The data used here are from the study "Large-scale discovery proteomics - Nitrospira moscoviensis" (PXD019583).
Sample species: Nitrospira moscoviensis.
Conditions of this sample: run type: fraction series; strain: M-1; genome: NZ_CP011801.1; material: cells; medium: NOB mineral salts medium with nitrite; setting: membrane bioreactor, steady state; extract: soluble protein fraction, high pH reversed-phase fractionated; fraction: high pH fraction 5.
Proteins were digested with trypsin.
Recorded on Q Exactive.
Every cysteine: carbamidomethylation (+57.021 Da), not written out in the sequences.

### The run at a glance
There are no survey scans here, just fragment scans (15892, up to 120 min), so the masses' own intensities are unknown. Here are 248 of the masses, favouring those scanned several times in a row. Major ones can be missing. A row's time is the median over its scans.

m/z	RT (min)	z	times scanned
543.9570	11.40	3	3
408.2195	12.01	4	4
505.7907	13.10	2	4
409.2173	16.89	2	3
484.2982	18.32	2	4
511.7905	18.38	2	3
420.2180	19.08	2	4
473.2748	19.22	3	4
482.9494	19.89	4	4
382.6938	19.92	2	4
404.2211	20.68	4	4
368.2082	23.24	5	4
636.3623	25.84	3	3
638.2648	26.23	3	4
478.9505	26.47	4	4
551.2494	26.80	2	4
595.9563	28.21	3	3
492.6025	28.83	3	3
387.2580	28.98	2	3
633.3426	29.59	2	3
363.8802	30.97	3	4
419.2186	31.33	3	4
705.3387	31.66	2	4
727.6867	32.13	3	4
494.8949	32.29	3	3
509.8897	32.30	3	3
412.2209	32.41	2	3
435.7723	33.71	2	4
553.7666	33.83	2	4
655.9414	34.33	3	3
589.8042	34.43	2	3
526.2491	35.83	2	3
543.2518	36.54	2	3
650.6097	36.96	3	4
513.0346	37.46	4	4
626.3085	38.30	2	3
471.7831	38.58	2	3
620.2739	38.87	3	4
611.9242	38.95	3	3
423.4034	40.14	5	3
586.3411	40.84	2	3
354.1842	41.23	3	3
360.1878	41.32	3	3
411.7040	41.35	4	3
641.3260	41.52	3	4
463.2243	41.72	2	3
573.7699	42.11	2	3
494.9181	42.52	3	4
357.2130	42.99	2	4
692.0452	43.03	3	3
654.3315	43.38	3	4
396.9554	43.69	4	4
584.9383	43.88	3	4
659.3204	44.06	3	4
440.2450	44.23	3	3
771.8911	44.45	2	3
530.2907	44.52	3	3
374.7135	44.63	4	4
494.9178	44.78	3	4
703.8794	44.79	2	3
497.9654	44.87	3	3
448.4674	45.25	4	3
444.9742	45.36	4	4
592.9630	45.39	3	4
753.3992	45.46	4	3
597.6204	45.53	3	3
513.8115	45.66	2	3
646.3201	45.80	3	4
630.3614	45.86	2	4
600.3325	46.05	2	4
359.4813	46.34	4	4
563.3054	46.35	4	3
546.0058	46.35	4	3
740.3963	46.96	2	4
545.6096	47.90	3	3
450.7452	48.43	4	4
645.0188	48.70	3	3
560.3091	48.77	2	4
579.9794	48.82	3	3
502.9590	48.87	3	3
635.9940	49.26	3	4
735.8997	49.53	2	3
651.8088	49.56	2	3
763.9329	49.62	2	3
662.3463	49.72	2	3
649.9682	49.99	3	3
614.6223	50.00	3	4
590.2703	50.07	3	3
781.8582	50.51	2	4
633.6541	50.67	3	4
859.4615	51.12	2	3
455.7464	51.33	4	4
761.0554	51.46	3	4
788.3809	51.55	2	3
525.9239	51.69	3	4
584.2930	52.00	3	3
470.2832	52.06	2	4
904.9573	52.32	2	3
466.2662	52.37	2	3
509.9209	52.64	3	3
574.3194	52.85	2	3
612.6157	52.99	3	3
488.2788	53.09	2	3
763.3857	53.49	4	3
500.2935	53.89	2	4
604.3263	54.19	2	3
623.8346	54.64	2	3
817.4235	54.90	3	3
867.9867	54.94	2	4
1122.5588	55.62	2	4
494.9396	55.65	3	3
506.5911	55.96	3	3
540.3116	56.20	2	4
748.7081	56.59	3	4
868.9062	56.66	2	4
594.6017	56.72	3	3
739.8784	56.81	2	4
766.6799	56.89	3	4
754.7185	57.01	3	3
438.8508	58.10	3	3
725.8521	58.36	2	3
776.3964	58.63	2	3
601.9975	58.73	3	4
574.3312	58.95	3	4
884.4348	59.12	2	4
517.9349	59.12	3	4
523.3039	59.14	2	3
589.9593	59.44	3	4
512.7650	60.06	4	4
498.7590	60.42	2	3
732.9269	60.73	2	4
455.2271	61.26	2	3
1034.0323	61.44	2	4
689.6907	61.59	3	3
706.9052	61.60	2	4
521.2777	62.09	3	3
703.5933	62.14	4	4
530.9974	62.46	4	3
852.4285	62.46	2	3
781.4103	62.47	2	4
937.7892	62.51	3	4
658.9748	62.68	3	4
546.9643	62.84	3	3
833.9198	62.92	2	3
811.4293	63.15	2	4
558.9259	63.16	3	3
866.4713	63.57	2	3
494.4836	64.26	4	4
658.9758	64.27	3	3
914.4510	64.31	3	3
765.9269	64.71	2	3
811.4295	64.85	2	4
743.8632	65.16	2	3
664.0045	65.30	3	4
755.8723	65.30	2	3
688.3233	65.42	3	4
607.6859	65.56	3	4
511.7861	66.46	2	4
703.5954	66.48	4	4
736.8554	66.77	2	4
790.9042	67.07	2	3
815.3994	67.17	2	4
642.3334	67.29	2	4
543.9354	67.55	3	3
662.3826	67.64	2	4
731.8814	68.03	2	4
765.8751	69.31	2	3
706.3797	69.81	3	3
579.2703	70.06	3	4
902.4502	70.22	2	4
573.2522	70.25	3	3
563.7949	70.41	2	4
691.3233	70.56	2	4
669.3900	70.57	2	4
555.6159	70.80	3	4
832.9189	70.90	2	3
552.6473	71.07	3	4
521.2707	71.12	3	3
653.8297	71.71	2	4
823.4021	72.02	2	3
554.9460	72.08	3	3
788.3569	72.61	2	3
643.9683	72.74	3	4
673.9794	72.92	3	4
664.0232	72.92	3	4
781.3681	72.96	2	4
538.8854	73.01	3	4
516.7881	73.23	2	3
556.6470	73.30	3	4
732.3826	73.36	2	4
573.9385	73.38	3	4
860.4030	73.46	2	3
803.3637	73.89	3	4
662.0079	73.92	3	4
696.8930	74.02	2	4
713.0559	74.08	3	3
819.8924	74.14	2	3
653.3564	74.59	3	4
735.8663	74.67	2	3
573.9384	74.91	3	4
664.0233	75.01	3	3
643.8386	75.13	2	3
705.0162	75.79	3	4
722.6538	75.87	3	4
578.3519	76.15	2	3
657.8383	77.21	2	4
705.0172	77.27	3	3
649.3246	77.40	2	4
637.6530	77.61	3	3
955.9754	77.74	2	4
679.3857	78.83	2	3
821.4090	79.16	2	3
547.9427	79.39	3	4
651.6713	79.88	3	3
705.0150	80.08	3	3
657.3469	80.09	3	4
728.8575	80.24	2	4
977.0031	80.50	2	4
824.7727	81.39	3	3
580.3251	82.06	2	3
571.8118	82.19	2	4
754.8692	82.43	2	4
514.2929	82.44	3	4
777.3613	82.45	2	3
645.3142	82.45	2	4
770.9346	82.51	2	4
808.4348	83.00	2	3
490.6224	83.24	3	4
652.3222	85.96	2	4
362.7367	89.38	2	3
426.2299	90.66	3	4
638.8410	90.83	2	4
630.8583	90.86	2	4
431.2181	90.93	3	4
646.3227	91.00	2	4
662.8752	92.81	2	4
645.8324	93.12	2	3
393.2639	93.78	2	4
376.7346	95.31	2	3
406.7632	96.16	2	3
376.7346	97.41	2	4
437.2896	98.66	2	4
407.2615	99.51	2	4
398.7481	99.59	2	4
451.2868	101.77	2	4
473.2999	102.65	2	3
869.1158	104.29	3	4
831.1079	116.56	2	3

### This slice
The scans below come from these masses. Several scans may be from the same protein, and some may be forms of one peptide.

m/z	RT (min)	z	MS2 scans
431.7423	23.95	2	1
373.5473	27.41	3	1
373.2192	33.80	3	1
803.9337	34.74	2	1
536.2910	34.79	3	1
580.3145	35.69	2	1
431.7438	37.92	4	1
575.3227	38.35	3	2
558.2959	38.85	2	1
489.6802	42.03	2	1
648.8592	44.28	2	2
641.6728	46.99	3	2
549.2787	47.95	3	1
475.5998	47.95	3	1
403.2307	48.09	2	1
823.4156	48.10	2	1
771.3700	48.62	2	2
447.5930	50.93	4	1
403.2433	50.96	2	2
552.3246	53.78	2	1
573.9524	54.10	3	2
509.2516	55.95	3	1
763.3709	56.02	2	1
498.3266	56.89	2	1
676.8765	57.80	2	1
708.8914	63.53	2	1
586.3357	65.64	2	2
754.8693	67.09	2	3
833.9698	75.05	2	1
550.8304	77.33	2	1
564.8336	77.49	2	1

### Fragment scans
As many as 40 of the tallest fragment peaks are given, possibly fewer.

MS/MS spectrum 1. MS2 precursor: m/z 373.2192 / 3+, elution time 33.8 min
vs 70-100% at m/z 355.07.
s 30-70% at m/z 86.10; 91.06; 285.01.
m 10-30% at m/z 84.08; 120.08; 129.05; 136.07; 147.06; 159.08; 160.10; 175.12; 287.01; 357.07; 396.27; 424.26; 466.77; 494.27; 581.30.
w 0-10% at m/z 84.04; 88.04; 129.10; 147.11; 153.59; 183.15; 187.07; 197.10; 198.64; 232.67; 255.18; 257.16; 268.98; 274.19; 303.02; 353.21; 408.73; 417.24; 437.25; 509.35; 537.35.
Assignment: GRPLLSGYVR, probability 99%
From: Indoleamine 2,3-dioxygenase (NITMOv2_0702, A0A0K2G855)
Assignments:
86.10,Imm-L/I
136.07,Imm-Y
175.12,y1
197.10,b2-NH3
257.16,y2-NH3
274.19,y2
396.27,a4
424.26,b4
437.25,y3
494.27,y4
509.35,a5
537.35,b5
581.30,y5

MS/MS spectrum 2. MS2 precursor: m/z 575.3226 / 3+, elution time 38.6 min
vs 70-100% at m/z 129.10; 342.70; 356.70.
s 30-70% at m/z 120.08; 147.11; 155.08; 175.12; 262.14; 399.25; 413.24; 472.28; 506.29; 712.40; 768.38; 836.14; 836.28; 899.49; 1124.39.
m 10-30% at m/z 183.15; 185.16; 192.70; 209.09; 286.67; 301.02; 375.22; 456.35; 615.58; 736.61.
Assignment: IHRPAHLANLEPLDK, probability 90%
From: YciI-like protein (NITMOv2_0817, A0A0K2G9H3)
Assignments:
129.10,y1-H2O
147.11,y1
262.14,y2
356.70,b6²⁺
375.22,y3
413.24,b7²⁺
472.28,y4
712.40,b6
899.49,y8

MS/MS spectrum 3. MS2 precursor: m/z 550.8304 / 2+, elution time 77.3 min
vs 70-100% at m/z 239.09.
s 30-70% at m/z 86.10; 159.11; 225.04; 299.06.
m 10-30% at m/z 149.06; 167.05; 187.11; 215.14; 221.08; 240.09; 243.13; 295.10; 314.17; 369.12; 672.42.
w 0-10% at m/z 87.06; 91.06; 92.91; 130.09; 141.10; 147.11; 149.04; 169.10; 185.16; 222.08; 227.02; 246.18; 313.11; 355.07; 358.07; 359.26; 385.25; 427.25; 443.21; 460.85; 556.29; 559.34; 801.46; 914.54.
Assignment: DVLTITLTPK, probability 40%; another sequence or form, probability 60%
Assignments:
86.10,Imm-L/I
130.09,y1-NH3
147.11,y1
187.11,a2
559.34,y5
672.42,y6

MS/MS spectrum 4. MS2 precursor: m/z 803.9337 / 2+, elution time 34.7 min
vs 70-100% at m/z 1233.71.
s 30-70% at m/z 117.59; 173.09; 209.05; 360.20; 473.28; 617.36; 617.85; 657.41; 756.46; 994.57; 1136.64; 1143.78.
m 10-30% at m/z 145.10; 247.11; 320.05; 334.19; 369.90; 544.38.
Assignment: TASNPAATHVAIIGAGR, probability 90%
From: Putative Histidine kinase with N-terminal NAD-binding region (NITMOv2_0123, A0A0K2G6J5)
Assignments:
145.10,a2
173.09,b2
360.20,y4
473.28,y5
617.36,y13²⁺
657.41,y7
994.57,y10
1136.64,y12
1233.71,y13

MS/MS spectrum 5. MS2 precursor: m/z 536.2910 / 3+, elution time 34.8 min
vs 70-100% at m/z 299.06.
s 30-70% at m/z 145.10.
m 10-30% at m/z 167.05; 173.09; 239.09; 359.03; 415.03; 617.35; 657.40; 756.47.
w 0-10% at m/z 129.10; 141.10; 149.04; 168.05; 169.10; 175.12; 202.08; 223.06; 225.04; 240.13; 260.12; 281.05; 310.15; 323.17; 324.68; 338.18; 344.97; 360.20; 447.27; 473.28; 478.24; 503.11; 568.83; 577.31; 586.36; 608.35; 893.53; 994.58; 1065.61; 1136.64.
Same neutral mass as scan 4, at another charge and at about the same time. Recurring here: scan 4's b2, y4, y5, y7, y10, y12 and y13²⁺.
Assignment: TASNPAATHVAIIGAGR, probability 99%
From: Putative Histidine kinase with N-terminal NAD-binding region (NITMOv2_0123, A0A0K2G6J5)
Assignments:
145.10,a2
173.09,b2
175.12,y1
240.13,internal PAA
260.12,b3
310.15,internal ATH
338.18,internal THV
360.20,y4
447.27,y9²⁺
473.28,y5
478.24,internal PAATH
568.83,y12²⁺
577.31,internal PAATHV
586.36,y6
608.35,y13-H2O²⁺
617.35,y13²⁺
657.40,y7
756.47,y8
893.53,y9
994.58,y10
1065.61,y11
1136.64,y12

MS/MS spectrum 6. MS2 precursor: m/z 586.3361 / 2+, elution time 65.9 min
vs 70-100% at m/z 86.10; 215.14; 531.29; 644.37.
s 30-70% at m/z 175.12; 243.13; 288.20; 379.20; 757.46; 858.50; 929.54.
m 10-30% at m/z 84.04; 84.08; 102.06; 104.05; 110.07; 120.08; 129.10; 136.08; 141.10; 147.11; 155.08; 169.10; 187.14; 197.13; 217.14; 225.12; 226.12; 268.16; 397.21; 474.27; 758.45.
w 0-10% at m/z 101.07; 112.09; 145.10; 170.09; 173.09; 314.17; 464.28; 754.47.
Assignment: ELATLLGGEIR, probability 99%
From: histidine kinase (NITMOv2_2703, A0A0K2GE31)
Assignments:
84.04,Imm-E-H2O
86.10,Imm-L/I
102.06,a1
112.09,Imm-R-NH3
145.10,internal AT-CO
155.08,internal AT-H2O
173.09,internal AT
175.12,y1
215.14,a2
225.12,b2-H2O
243.13,b2
288.20,y2
314.17,b3
397.21,b4-H2O
474.27,y4
531.29,y5
644.37,y6
757.46,y7
858.50,y8
929.54,y9

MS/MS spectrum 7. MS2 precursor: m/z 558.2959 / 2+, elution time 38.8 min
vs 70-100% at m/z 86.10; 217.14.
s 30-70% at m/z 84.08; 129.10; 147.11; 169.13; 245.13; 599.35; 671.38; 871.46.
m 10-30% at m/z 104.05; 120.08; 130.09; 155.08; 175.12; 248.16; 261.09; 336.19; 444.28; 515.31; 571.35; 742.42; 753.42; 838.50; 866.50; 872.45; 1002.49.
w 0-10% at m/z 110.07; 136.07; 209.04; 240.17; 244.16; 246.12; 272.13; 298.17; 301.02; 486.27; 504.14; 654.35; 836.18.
Assignment: IMEAPTQLGR, probability 99%
From: Transporter (NITMOv2_1616, A0A0K2GAS0)
Assignments:
86.10,Imm-L/I
104.05,Imm-M
175.12,y1
217.14,a2
245.13,b2
261.09,internal ME
336.19,y6²⁺
654.35,y6-NH3
671.38,y6
742.42,y7
871.46,y8
1002.49,y9

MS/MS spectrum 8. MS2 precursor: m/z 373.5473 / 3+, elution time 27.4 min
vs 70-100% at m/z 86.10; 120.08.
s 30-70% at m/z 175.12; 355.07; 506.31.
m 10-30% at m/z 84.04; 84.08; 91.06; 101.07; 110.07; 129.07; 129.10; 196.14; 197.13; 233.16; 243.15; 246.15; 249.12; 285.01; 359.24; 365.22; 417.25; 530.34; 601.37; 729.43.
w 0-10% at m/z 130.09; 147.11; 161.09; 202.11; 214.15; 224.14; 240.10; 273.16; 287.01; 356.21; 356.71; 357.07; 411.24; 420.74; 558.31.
Assignment: LFEQAINKR, probability 99%
From: Uncharacterized protein (NITMOv2_4505, A0A0K2GJ28)
Assignments:
84.04,Imm-E-H2O
84.08,Imm-K-NH3
86.10,Imm-L/I
101.07,Imm-Q
120.08,Imm-F
175.12,y1
233.16,a2
243.15,b2-H2O
356.71,y6-NH3²⁺
365.22,y6²⁺
417.25,y3
420.74,y7-H2O²⁺
530.34,y4
601.37,y5
729.43,y6

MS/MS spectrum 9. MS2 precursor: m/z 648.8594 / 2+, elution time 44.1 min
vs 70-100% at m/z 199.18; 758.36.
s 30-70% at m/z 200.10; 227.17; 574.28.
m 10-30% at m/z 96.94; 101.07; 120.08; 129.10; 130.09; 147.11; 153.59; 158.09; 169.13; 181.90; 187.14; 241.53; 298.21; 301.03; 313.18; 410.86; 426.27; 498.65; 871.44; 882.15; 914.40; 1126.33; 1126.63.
Assignment: LIAQIPSPDSQK, probability 99%
From: Uncharacterized protein (NITMOv2_3056, A0A0K2GES9)
Assignments:
101.07,Imm-Q
129.10,y1-H2O
130.09,y1-NH3
147.11,y1
199.18,a2
200.10,internal AQ
227.17,b2
298.21,b3
313.18,internal IAQ
426.27,b4
574.28,y5
758.36,y7
871.44,y8

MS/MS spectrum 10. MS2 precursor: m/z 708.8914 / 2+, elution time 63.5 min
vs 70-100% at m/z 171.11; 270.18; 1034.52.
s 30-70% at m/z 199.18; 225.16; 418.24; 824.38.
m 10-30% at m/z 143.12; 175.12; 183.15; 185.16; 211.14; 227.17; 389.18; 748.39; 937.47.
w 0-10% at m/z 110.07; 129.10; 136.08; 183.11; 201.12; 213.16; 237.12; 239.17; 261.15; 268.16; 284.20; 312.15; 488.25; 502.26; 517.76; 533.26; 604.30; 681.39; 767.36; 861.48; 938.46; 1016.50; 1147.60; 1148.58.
Assignment: VAVLPIGYADGVSR, probability 99%
From: Alanine racemase (alr, A0A0K2GBC5)
Assignments:
136.08,Imm-Y
143.12,a2
171.11,b2
175.12,y1
183.15,internal LP-CO
185.16,internal VL-CO
211.14,internal LP
213.16,internal VL
268.16,internal PIG
270.18,b3
284.20,internal AVL
418.24,y4
502.26,internal PIGYA
517.76,y10²⁺
533.26,y5
604.30,y6
767.36,y7
824.38,y8
937.47,y9
1034.52,y10
1147.60,y11

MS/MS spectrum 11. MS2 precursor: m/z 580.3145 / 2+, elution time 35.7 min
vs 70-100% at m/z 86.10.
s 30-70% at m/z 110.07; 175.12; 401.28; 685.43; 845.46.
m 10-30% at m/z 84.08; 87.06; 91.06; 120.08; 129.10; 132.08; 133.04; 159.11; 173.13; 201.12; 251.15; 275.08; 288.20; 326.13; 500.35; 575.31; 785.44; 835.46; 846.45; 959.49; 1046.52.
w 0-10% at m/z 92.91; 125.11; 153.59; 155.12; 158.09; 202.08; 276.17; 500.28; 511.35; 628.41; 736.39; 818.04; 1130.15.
Assignment: LSNCGQVLLR, probability 99%
From: Alanine racemase (alr, A0A0K2GBC5)
Assignments:
86.10,Imm-L/I
87.06,Imm-N
133.04,Imm-C(cam)
158.09,y1-NH3
173.13,a2
175.12,y1
201.12,b2
202.08,internal SN
275.08,internal NC
288.20,y2
401.28,y3
500.35,y4
628.41,y5
685.43,y6
845.46,y7
959.49,y8

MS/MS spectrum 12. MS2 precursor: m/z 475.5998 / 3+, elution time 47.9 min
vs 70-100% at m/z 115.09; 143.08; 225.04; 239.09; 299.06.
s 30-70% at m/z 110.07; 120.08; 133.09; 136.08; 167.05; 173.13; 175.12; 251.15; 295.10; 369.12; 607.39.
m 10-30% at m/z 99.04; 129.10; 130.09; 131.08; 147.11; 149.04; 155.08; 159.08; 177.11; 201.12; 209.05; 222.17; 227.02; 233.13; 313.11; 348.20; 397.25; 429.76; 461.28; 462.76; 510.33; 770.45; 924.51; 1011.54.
Assignment: AAASLSGPYPIHIK, probability 99%
From: Alanine racemase (alr, A0A0K2GBC5)
Assignments:
110.07,Imm-H
115.09,a2
129.10,y1-H2O
130.09,y1-NH3
136.08,Imm-Y
143.08,b2
147.11,y1
348.20,internal PIH
397.25,y3
461.28,internal PIHI
462.76,y8²⁺
510.33,y4
607.39,y5
770.45,y6

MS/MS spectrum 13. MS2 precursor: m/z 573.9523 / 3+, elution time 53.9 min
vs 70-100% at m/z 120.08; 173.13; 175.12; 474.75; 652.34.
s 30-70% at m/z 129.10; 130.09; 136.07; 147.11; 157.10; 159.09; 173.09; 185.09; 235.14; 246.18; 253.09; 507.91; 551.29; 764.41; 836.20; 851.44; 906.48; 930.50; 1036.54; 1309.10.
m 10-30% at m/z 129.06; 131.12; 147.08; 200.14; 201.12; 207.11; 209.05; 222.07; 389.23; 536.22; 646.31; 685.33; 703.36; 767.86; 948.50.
Assignment: unassigned

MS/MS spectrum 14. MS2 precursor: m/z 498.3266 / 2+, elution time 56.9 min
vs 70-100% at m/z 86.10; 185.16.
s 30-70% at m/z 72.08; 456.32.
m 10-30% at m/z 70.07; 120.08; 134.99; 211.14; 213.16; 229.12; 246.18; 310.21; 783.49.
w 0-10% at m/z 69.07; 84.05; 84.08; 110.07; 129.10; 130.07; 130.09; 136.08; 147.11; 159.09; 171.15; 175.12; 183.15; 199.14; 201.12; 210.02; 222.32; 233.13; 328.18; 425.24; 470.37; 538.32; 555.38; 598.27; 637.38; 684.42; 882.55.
Assignment: IVVEVPLVK, probability 99%
From: Putative Histidine kinase with N-terminal NAD-binding region (NITMOv2_0123, A0A0K2G6J5)
Assignments:
70.07,Imm-P
72.08,Imm-V
84.05,Imm-E-H2O
84.08,Imm-K-NH3
86.10,Imm-L/I
129.10,y1-H2O
130.09,y1-NH3
147.11,y1
171.15,internal VV-CO
183.15,internal PL-CO
185.16,a2
199.14,internal VV
201.12,internal VE-CO
211.14,internal PL
213.16,b2
229.12,internal VE
246.18,y2
310.21,internal VPL
328.18,internal VVE
425.24,internal VEVP
456.32,y4
555.38,y5
637.38,b6
684.42,y6
783.49,y7
882.55,y8

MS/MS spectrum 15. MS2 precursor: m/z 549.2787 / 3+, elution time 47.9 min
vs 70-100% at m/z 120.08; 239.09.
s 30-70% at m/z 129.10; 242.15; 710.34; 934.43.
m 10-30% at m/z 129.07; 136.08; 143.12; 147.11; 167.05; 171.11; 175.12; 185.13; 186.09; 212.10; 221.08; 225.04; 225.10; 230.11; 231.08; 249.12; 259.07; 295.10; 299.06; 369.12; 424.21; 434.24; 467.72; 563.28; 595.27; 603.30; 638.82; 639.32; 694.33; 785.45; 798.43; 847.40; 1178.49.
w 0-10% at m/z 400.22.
Assignment: AGLQASAISHFETGTR, probability 99%
From: Putative transcriptional regulator, XRE family (NITMOv2_3044, A0A0K2GF29)
Assignments:
120.08,Imm-F
129.07,b2
143.12,internal GL-CO
171.11,internal GL
175.12,y1
185.13,internal AI
212.10,internal ASA-H2O
225.10,internal SH
230.11,internal ASA
242.15,b3
424.21,y7²⁺
434.24,y4
467.72,y8²⁺
563.28,y5
603.30,y11²⁺
638.82,y12²⁺
639.32,y12²⁺ isotope
694.33,y13-NH3²⁺
710.34,y6
847.40,y7
934.43,y8

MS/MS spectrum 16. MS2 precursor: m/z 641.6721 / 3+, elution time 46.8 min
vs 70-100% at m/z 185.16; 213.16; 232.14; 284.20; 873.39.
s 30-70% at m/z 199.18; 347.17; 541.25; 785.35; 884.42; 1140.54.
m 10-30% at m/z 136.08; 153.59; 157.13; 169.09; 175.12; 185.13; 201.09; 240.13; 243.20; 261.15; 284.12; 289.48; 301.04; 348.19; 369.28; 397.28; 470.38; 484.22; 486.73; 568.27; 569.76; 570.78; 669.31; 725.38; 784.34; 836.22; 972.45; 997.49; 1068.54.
Assignment: IIKEAIDPAVGFQGHN(+0.98)GR, probability 99%
From: Succinate--CoA ligase [ADP-forming] subunit beta (sucC, A0A0K2G945)
Assignments:
175.12,y1
199.18,a2
232.14,y2
284.12,internal DPA
347.17,y3
484.22,y4
486.73,y9²⁺
541.25,y5
570.78,y11²⁺
669.31,y6
873.39,y8
972.45,y9
1140.54,y11

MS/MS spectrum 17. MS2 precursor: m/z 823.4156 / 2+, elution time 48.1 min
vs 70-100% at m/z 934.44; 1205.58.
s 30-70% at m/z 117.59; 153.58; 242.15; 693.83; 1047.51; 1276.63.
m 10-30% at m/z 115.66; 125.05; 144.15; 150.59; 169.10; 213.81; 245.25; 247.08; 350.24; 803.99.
Assignment: AGLQASAISHFETGTR, probability 90%
From: Putative transcriptional regulator, XRE family (NITMOv2_3044, A0A0K2GF29)
Assignments:
242.15,b3
693.83,y13-H2O²⁺
934.44,y8
1047.51,y9
1276.63,y12

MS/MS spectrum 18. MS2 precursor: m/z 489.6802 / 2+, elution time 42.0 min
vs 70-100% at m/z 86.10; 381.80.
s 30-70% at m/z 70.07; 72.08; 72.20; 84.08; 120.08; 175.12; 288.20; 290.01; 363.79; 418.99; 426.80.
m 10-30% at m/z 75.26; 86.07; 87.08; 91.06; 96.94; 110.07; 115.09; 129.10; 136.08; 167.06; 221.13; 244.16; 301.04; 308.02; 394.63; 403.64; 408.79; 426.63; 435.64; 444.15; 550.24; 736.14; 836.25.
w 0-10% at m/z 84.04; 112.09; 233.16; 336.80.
Assignment: no reliable match

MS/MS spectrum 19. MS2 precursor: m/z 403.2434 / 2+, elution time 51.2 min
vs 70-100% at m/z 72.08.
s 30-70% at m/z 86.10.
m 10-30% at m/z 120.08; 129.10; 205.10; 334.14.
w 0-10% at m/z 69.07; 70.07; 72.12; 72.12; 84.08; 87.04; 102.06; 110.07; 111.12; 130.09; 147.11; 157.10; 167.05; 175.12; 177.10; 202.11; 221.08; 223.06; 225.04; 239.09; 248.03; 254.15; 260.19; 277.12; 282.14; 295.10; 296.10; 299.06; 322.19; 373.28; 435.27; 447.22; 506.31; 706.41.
Assignment: VGFEILK, probability 99%
From: 4-hydroxy-3-methylbut-2-en-1-yl diphosphate synthase (flavodoxin) (ispG, A0A0K2G879)
Assignments:
72.08,Imm-V
84.08,Imm-K-NH3
86.10,Imm-L/I
102.06,Imm-E
120.08,Imm-F
129.10,a2
130.09,y1-NH3
147.11,y1
157.10,b2
177.10,internal GF-CO
205.10,internal GF
260.19,y2
277.12,internal FE
334.14,internal GFE
373.28,y3
447.22,internal GFEI
706.41,y6

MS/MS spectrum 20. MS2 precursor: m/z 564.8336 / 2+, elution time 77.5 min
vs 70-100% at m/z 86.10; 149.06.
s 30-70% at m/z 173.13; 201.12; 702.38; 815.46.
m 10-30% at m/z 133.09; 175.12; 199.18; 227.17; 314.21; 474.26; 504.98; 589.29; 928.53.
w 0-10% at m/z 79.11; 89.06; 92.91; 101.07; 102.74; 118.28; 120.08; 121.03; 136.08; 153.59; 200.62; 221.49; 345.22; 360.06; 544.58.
Assignment: SLILLDEIGR, probability 99%
From: DNA mismatch repair protein MutS (mutS, A0A0K2GIR2)
Assignments:
86.10,Imm-L/I
173.13,a2
175.12,y1
199.18,internal LI-CO
201.12,b2
227.17,internal LI
314.21,b3
345.22,y3
474.26,y4
589.29,y5
702.38,y6
815.46,y7

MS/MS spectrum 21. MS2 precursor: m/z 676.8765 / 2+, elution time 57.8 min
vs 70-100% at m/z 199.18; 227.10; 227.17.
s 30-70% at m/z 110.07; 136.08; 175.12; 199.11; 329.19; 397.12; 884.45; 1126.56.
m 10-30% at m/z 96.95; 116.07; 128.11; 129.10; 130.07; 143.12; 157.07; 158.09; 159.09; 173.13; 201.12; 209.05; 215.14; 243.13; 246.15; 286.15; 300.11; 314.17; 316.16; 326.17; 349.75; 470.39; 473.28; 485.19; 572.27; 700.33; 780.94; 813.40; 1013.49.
Assignment: IIIEALQQDGRP, probability 99%
From: 8-oxo-dGTP diphosphatase (mutT, A0A0K2GCY3)
Assignments:
116.07,y1
199.18,a2
227.17,b2
314.17,internal IEA
329.19,y3
572.27,y5
700.33,y6
813.40,y7
884.45,y8
1013.49,y9
1126.56,y10

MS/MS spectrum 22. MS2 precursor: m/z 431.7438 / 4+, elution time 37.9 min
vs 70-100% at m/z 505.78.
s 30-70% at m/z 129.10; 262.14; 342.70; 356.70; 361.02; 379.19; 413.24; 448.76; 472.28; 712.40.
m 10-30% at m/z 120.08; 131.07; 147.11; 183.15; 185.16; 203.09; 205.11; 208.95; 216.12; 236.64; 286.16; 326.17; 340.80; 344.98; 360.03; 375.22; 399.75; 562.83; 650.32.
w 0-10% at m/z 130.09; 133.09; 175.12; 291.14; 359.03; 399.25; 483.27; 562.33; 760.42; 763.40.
Same neutral mass as scan 2, in a different charge state. The peaks in common include scan 2's b6, b6²⁺, b7²⁺, y1, y2, y3 and y4.
Assignment: IHRPAHLANLEPLDK, probability 99%
From: YciI-like protein (NITMOv2_0817, A0A0K2G9H3)
Assignments:
129.10,y1-H2O
130.09,y1-NH3
147.11,y1
236.64,y4²⁺
262.14,y2
326.17,internal PLD
356.70,b6²⁺
375.22,y3
413.24,b7²⁺
448.76,b8²⁺
472.28,y4
505.78,b9²⁺
562.33,b10²⁺
562.83,b10²⁺ isotope
712.40,b6

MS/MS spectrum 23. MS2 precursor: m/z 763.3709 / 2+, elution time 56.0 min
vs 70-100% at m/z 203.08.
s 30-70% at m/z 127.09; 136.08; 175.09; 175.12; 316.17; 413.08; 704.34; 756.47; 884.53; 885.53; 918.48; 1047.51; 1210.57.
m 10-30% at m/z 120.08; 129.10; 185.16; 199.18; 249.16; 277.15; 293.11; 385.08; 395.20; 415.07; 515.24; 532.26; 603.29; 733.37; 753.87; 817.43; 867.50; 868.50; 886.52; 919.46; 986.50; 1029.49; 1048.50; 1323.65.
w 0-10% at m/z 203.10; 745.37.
Assignment: AMLYETLTAHGYR, probability 99%
From: Response regulatory domain-containing protein (NITMOv2_3912, A0A0K2GH57)
Assignments:
136.08,Imm-Y
175.09,a2
175.12,y1
203.08,b2
249.16,internal LY-CO
277.15,internal LY
293.11,internal YE
316.17,b3
395.20,y3
515.24,y4-NH3
532.26,y4
603.29,y5
704.34,y6
817.43,y7
918.48,y8
1029.49,y9-H2O
1047.51,y9
1210.57,y10
1323.65,y11

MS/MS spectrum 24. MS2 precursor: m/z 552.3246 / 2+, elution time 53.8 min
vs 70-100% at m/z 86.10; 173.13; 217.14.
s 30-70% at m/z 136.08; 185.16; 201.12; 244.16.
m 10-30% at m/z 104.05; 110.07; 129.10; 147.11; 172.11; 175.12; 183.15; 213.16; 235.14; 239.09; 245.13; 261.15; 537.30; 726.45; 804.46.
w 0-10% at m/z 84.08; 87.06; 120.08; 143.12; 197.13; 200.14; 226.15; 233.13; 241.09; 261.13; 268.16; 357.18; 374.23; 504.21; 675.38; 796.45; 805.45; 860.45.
Assignment: SLVGPIYLNK, probability 99%
From: Uncharacterized protein (NITMOv2_3658, A0A0K2GGG6)
Assignments:
84.08,Imm-K-NH3
86.10,Imm-L/I
87.06,Imm-N
129.10,y1-H2O
136.08,Imm-Y
147.11,y1
173.13,a2
185.16,internal LV-CO
201.12,b2
213.16,internal LV
261.15,y2
268.16,internal GPI
537.30,y4
804.46,y7

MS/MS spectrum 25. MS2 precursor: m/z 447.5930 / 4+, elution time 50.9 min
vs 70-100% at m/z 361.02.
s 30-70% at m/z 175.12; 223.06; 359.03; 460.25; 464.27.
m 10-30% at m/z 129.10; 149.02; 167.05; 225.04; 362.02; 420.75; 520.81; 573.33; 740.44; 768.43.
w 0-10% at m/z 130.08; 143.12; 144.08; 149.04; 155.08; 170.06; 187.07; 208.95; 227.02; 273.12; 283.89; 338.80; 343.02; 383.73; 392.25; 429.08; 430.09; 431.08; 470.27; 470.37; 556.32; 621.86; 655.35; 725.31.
Assignment: no confident match

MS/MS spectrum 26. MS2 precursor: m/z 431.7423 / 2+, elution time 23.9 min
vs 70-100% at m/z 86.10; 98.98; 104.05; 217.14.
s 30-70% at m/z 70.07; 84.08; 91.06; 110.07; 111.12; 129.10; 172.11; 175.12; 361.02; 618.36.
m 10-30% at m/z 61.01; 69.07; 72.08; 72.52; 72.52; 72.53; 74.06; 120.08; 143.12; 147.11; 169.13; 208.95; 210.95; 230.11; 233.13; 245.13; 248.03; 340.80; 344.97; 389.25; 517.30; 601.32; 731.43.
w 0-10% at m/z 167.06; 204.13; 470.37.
Assignment: MLTQTLR, probability 99%
From: Putative HTH-type transcriptional regulator YtfH (NITMOv2_1944, A0A0K2GBN6)
Assignments:
74.06,Imm-T
86.10,Imm-L/I
104.05,Imm-M
175.12,y1
217.14,a2
245.13,b2
389.25,y3
517.30,y4
618.36,y5

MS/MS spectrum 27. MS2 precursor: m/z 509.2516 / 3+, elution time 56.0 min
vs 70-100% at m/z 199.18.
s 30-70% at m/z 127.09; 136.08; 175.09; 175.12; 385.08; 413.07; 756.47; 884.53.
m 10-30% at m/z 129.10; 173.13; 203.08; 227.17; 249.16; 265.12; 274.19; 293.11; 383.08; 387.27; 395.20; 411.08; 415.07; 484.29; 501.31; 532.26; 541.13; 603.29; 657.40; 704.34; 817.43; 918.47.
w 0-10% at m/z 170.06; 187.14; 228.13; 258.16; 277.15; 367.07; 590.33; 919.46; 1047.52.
Same neutral mass as scan 23, at another charge and at about the same time. Recurring here: that scan's y1, y3, y4, y5, y6, y7, y8 and y9.
Assignment: AMLYETLTAHGYR, probability 99%
From: Response regulatory domain-containing protein (NITMOv2_3912, A0A0K2GH57)
Assignments:
136.08,Imm-Y
175.09,a2
175.12,y1
203.08,b2
395.20,y3
532.26,y4
603.29,y5
704.34,y6
817.43,y7
918.47,y8
1047.52,y9

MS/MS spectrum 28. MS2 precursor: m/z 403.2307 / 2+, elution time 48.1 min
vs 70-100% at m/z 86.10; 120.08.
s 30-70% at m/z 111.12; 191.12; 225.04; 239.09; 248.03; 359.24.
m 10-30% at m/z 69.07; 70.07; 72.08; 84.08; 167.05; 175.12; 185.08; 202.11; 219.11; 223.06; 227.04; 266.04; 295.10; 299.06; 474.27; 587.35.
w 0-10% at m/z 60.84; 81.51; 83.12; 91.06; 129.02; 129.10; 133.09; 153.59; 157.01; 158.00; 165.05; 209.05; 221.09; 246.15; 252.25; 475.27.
Assignment: AFLDIAR, probability 99%
From: tRNA(Ile)-lysidine synthase (tilS, A0A0K2GB77)
Assignments:
86.10,Imm-L/I
120.08,Imm-F
175.12,y1
191.12,a2
219.11,b2
246.15,y2
359.24,y3
474.27,y4
587.35,y5

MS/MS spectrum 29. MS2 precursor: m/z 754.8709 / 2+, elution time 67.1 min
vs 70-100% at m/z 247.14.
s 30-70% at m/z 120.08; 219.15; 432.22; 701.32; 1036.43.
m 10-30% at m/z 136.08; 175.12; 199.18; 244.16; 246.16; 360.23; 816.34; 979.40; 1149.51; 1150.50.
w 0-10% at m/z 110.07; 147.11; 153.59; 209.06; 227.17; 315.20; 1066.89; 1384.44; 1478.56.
Assignment: FVIIGYDGPDGEAR, probability 99%
From: YciI-like protein (NITMOv2_0817, A0A0K2G9H3)
Assignments:
120.08,Imm-F
136.08,Imm-Y
175.12,y1
199.18,internal II-CO
219.15,a2
227.17,internal II
246.16,y2
247.14,b2
360.23,b3
432.22,y4
701.32,y7
816.34,y8
979.40,y9
1036.43,y10
1149.51,y11

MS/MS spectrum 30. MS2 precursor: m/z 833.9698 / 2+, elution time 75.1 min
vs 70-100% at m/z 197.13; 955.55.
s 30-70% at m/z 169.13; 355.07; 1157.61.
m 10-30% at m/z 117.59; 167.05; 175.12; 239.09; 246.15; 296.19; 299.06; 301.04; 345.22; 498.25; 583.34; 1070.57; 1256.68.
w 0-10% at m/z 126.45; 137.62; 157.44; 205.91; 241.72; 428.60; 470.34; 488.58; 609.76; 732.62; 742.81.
Assignment: LTPVVSDPALLTDVAR, probability 90%
From: Alanine racemase (alr, A0A0K2GBC5)
Assignments:
175.12,y1
197.13,b2-H2O
246.15,y2
296.19,internal PVV
345.22,y3
498.25,internal PVVSD
955.55,y9
1070.57,y10
1157.61,y11
1256.68,y12

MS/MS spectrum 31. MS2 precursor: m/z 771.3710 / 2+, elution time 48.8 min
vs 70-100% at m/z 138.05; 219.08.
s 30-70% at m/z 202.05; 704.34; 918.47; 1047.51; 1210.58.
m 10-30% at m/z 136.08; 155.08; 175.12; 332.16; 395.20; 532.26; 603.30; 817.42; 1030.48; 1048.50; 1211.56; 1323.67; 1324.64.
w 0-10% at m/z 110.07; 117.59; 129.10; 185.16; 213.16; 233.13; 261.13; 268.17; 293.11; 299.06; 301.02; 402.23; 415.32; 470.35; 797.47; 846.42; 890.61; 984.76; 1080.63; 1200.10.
Compared with scan 27, this peptide measures about 15.99 Da heavier. Shared peaks include that scan's y1, y3, y4, y5, y6, y7, y8 and y9. Moved by the same mass: that scan's b2 to 219.08.
Assignment: AM(+15.99)LYETLTAHGYR, probability 99%
From: Response regulatory domain-containing protein (NITMOv2_3912, A0A0K2GH57)
Assignments:
110.07,Imm-H
136.08,Imm-Y
155.08,b2-CH4SO
175.12,y1
219.08,b2
233.13,internal M(+15.99)L-CO
261.13,internal M(+15.99)L
268.17,b3-CH4SO
293.11,internal YE
332.16,b3
395.20,y3
532.26,y4
603.30,y5
704.34,y6
817.42,y7
918.47,y8
1030.48,y9-NH3
1047.51,y9
1210.58,y10
1323.67,y11

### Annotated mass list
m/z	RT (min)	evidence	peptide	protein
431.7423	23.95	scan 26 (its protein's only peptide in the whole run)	MLTQTLR	Putative HTH-type transcriptional regulator YtfH (A0A0K2GBN6) (rests on one peptide)
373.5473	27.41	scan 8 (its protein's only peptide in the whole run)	LFEQAINKR	Uncharacterized protein (A0A0K2GJ28) (rests on one peptide)
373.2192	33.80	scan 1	GRPLLSGYVR	Indoleamine 2,3-dioxygenase (A0A0K2G855)
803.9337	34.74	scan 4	TASNPAATHVAIIGAGR	Putative Histidine kinase with N-terminal NAD-binding region (A0A0K2G6J5)
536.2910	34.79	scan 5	TASNPAATHVAIIGAGR	Putative Histidine kinase with N-terminal NAD-binding region (A0A0K2G6J5)
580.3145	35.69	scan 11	LSNCGQVLLR	alr
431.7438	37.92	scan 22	IHRPAHLANLEPLDK	YciI-like protein (A0A0K2G9H3)
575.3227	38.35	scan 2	IHRPAHLANLEPLDK	YciI-like protein (A0A0K2G9H3)
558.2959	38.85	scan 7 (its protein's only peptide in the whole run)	IMEAPTQLGR	Transporter (A0A0K2GAS0) (rests on one peptide)
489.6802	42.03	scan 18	not assigned	-
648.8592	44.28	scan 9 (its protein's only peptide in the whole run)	LIAQIPSPDSQK	Uncharacterized protein (A0A0K2GES9) (rests on one peptide)
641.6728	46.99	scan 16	IIKEAIDPAVGFQGHN(+0.98)GR	sucC
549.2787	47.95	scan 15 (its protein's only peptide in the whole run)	AGLQASAISHFETGTR	Putative transcriptional regulator, XRE family (A0A0K2GF29) (rests on one peptide)
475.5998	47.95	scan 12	AAASLSGPYPIHIK	alr
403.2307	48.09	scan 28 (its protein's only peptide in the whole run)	AFLDIAR	tilS (rests on one peptide)
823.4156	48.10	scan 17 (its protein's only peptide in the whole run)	AGLQASAISHFETGTR	Putative transcriptional regulator, XRE family (A0A0K2GF29) (rests on one peptide)
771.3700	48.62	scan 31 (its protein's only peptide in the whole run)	AM(+15.99)LYETLTAHGYR	Response regulatory domain-containing protein (A0A0K2GH57) (rests on one peptide)
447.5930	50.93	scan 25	not assigned	-
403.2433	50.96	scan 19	VGFEILK	ispG
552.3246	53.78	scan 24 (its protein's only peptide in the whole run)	SLVGPIYLNK	Uncharacterized protein (A0A0K2GGG6) (rests on one peptide)
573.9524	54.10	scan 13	not assigned	-
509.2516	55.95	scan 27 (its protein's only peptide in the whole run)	AMLYETLTAHGYR	Response regulatory domain-containing protein (A0A0K2GH57) (rests on one peptide)
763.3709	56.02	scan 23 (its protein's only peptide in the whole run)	AMLYETLTAHGYR	Response regulatory domain-containing protein (A0A0K2GH57) (rests on one peptide)
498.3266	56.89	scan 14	IVVEVPLVK	Putative Histidine kinase with N-terminal NAD-binding region (A0A0K2G6J5)
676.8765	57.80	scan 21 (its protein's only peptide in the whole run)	IIIEALQQDGRP	mutT (rests on one peptide)
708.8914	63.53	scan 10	VAVLPIGYADGVSR	alr
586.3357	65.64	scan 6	ELATLLGGEIR	histidine kinase (A0A0K2GE31)
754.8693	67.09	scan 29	FVIIGYDGPDGEAR	YciI-like protein (A0A0K2G9H3)
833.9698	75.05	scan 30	LTPVVSDPALLTDVAR	alr
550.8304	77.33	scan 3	DVLTITLTPK (only a guess)	-
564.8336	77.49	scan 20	SLILLDEIGR	mutS

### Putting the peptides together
- Scans 2, 22 and 29: 2 peptides of YciI-like protein (NITMOv2_0817, A0A0K2G9H3). These scans cover residues 3-16 and 19-33 of its 92 residues.
- Scans 4, 5 and 14: 2 peptides of Putative Histidine kinase with N-terminal NAD-binding region (NITMOv2_0123, A0A0K2G6J5). These scans cover residues 14-30 and 352-360 of its 369 residues.
- Scans 10, 11, 12 and 30: 4 peptides of Alanine racemase (alr, A0A0K2GBC5). These scans cover residues 103-132, 280-293 and 295-304 of its 386 residues.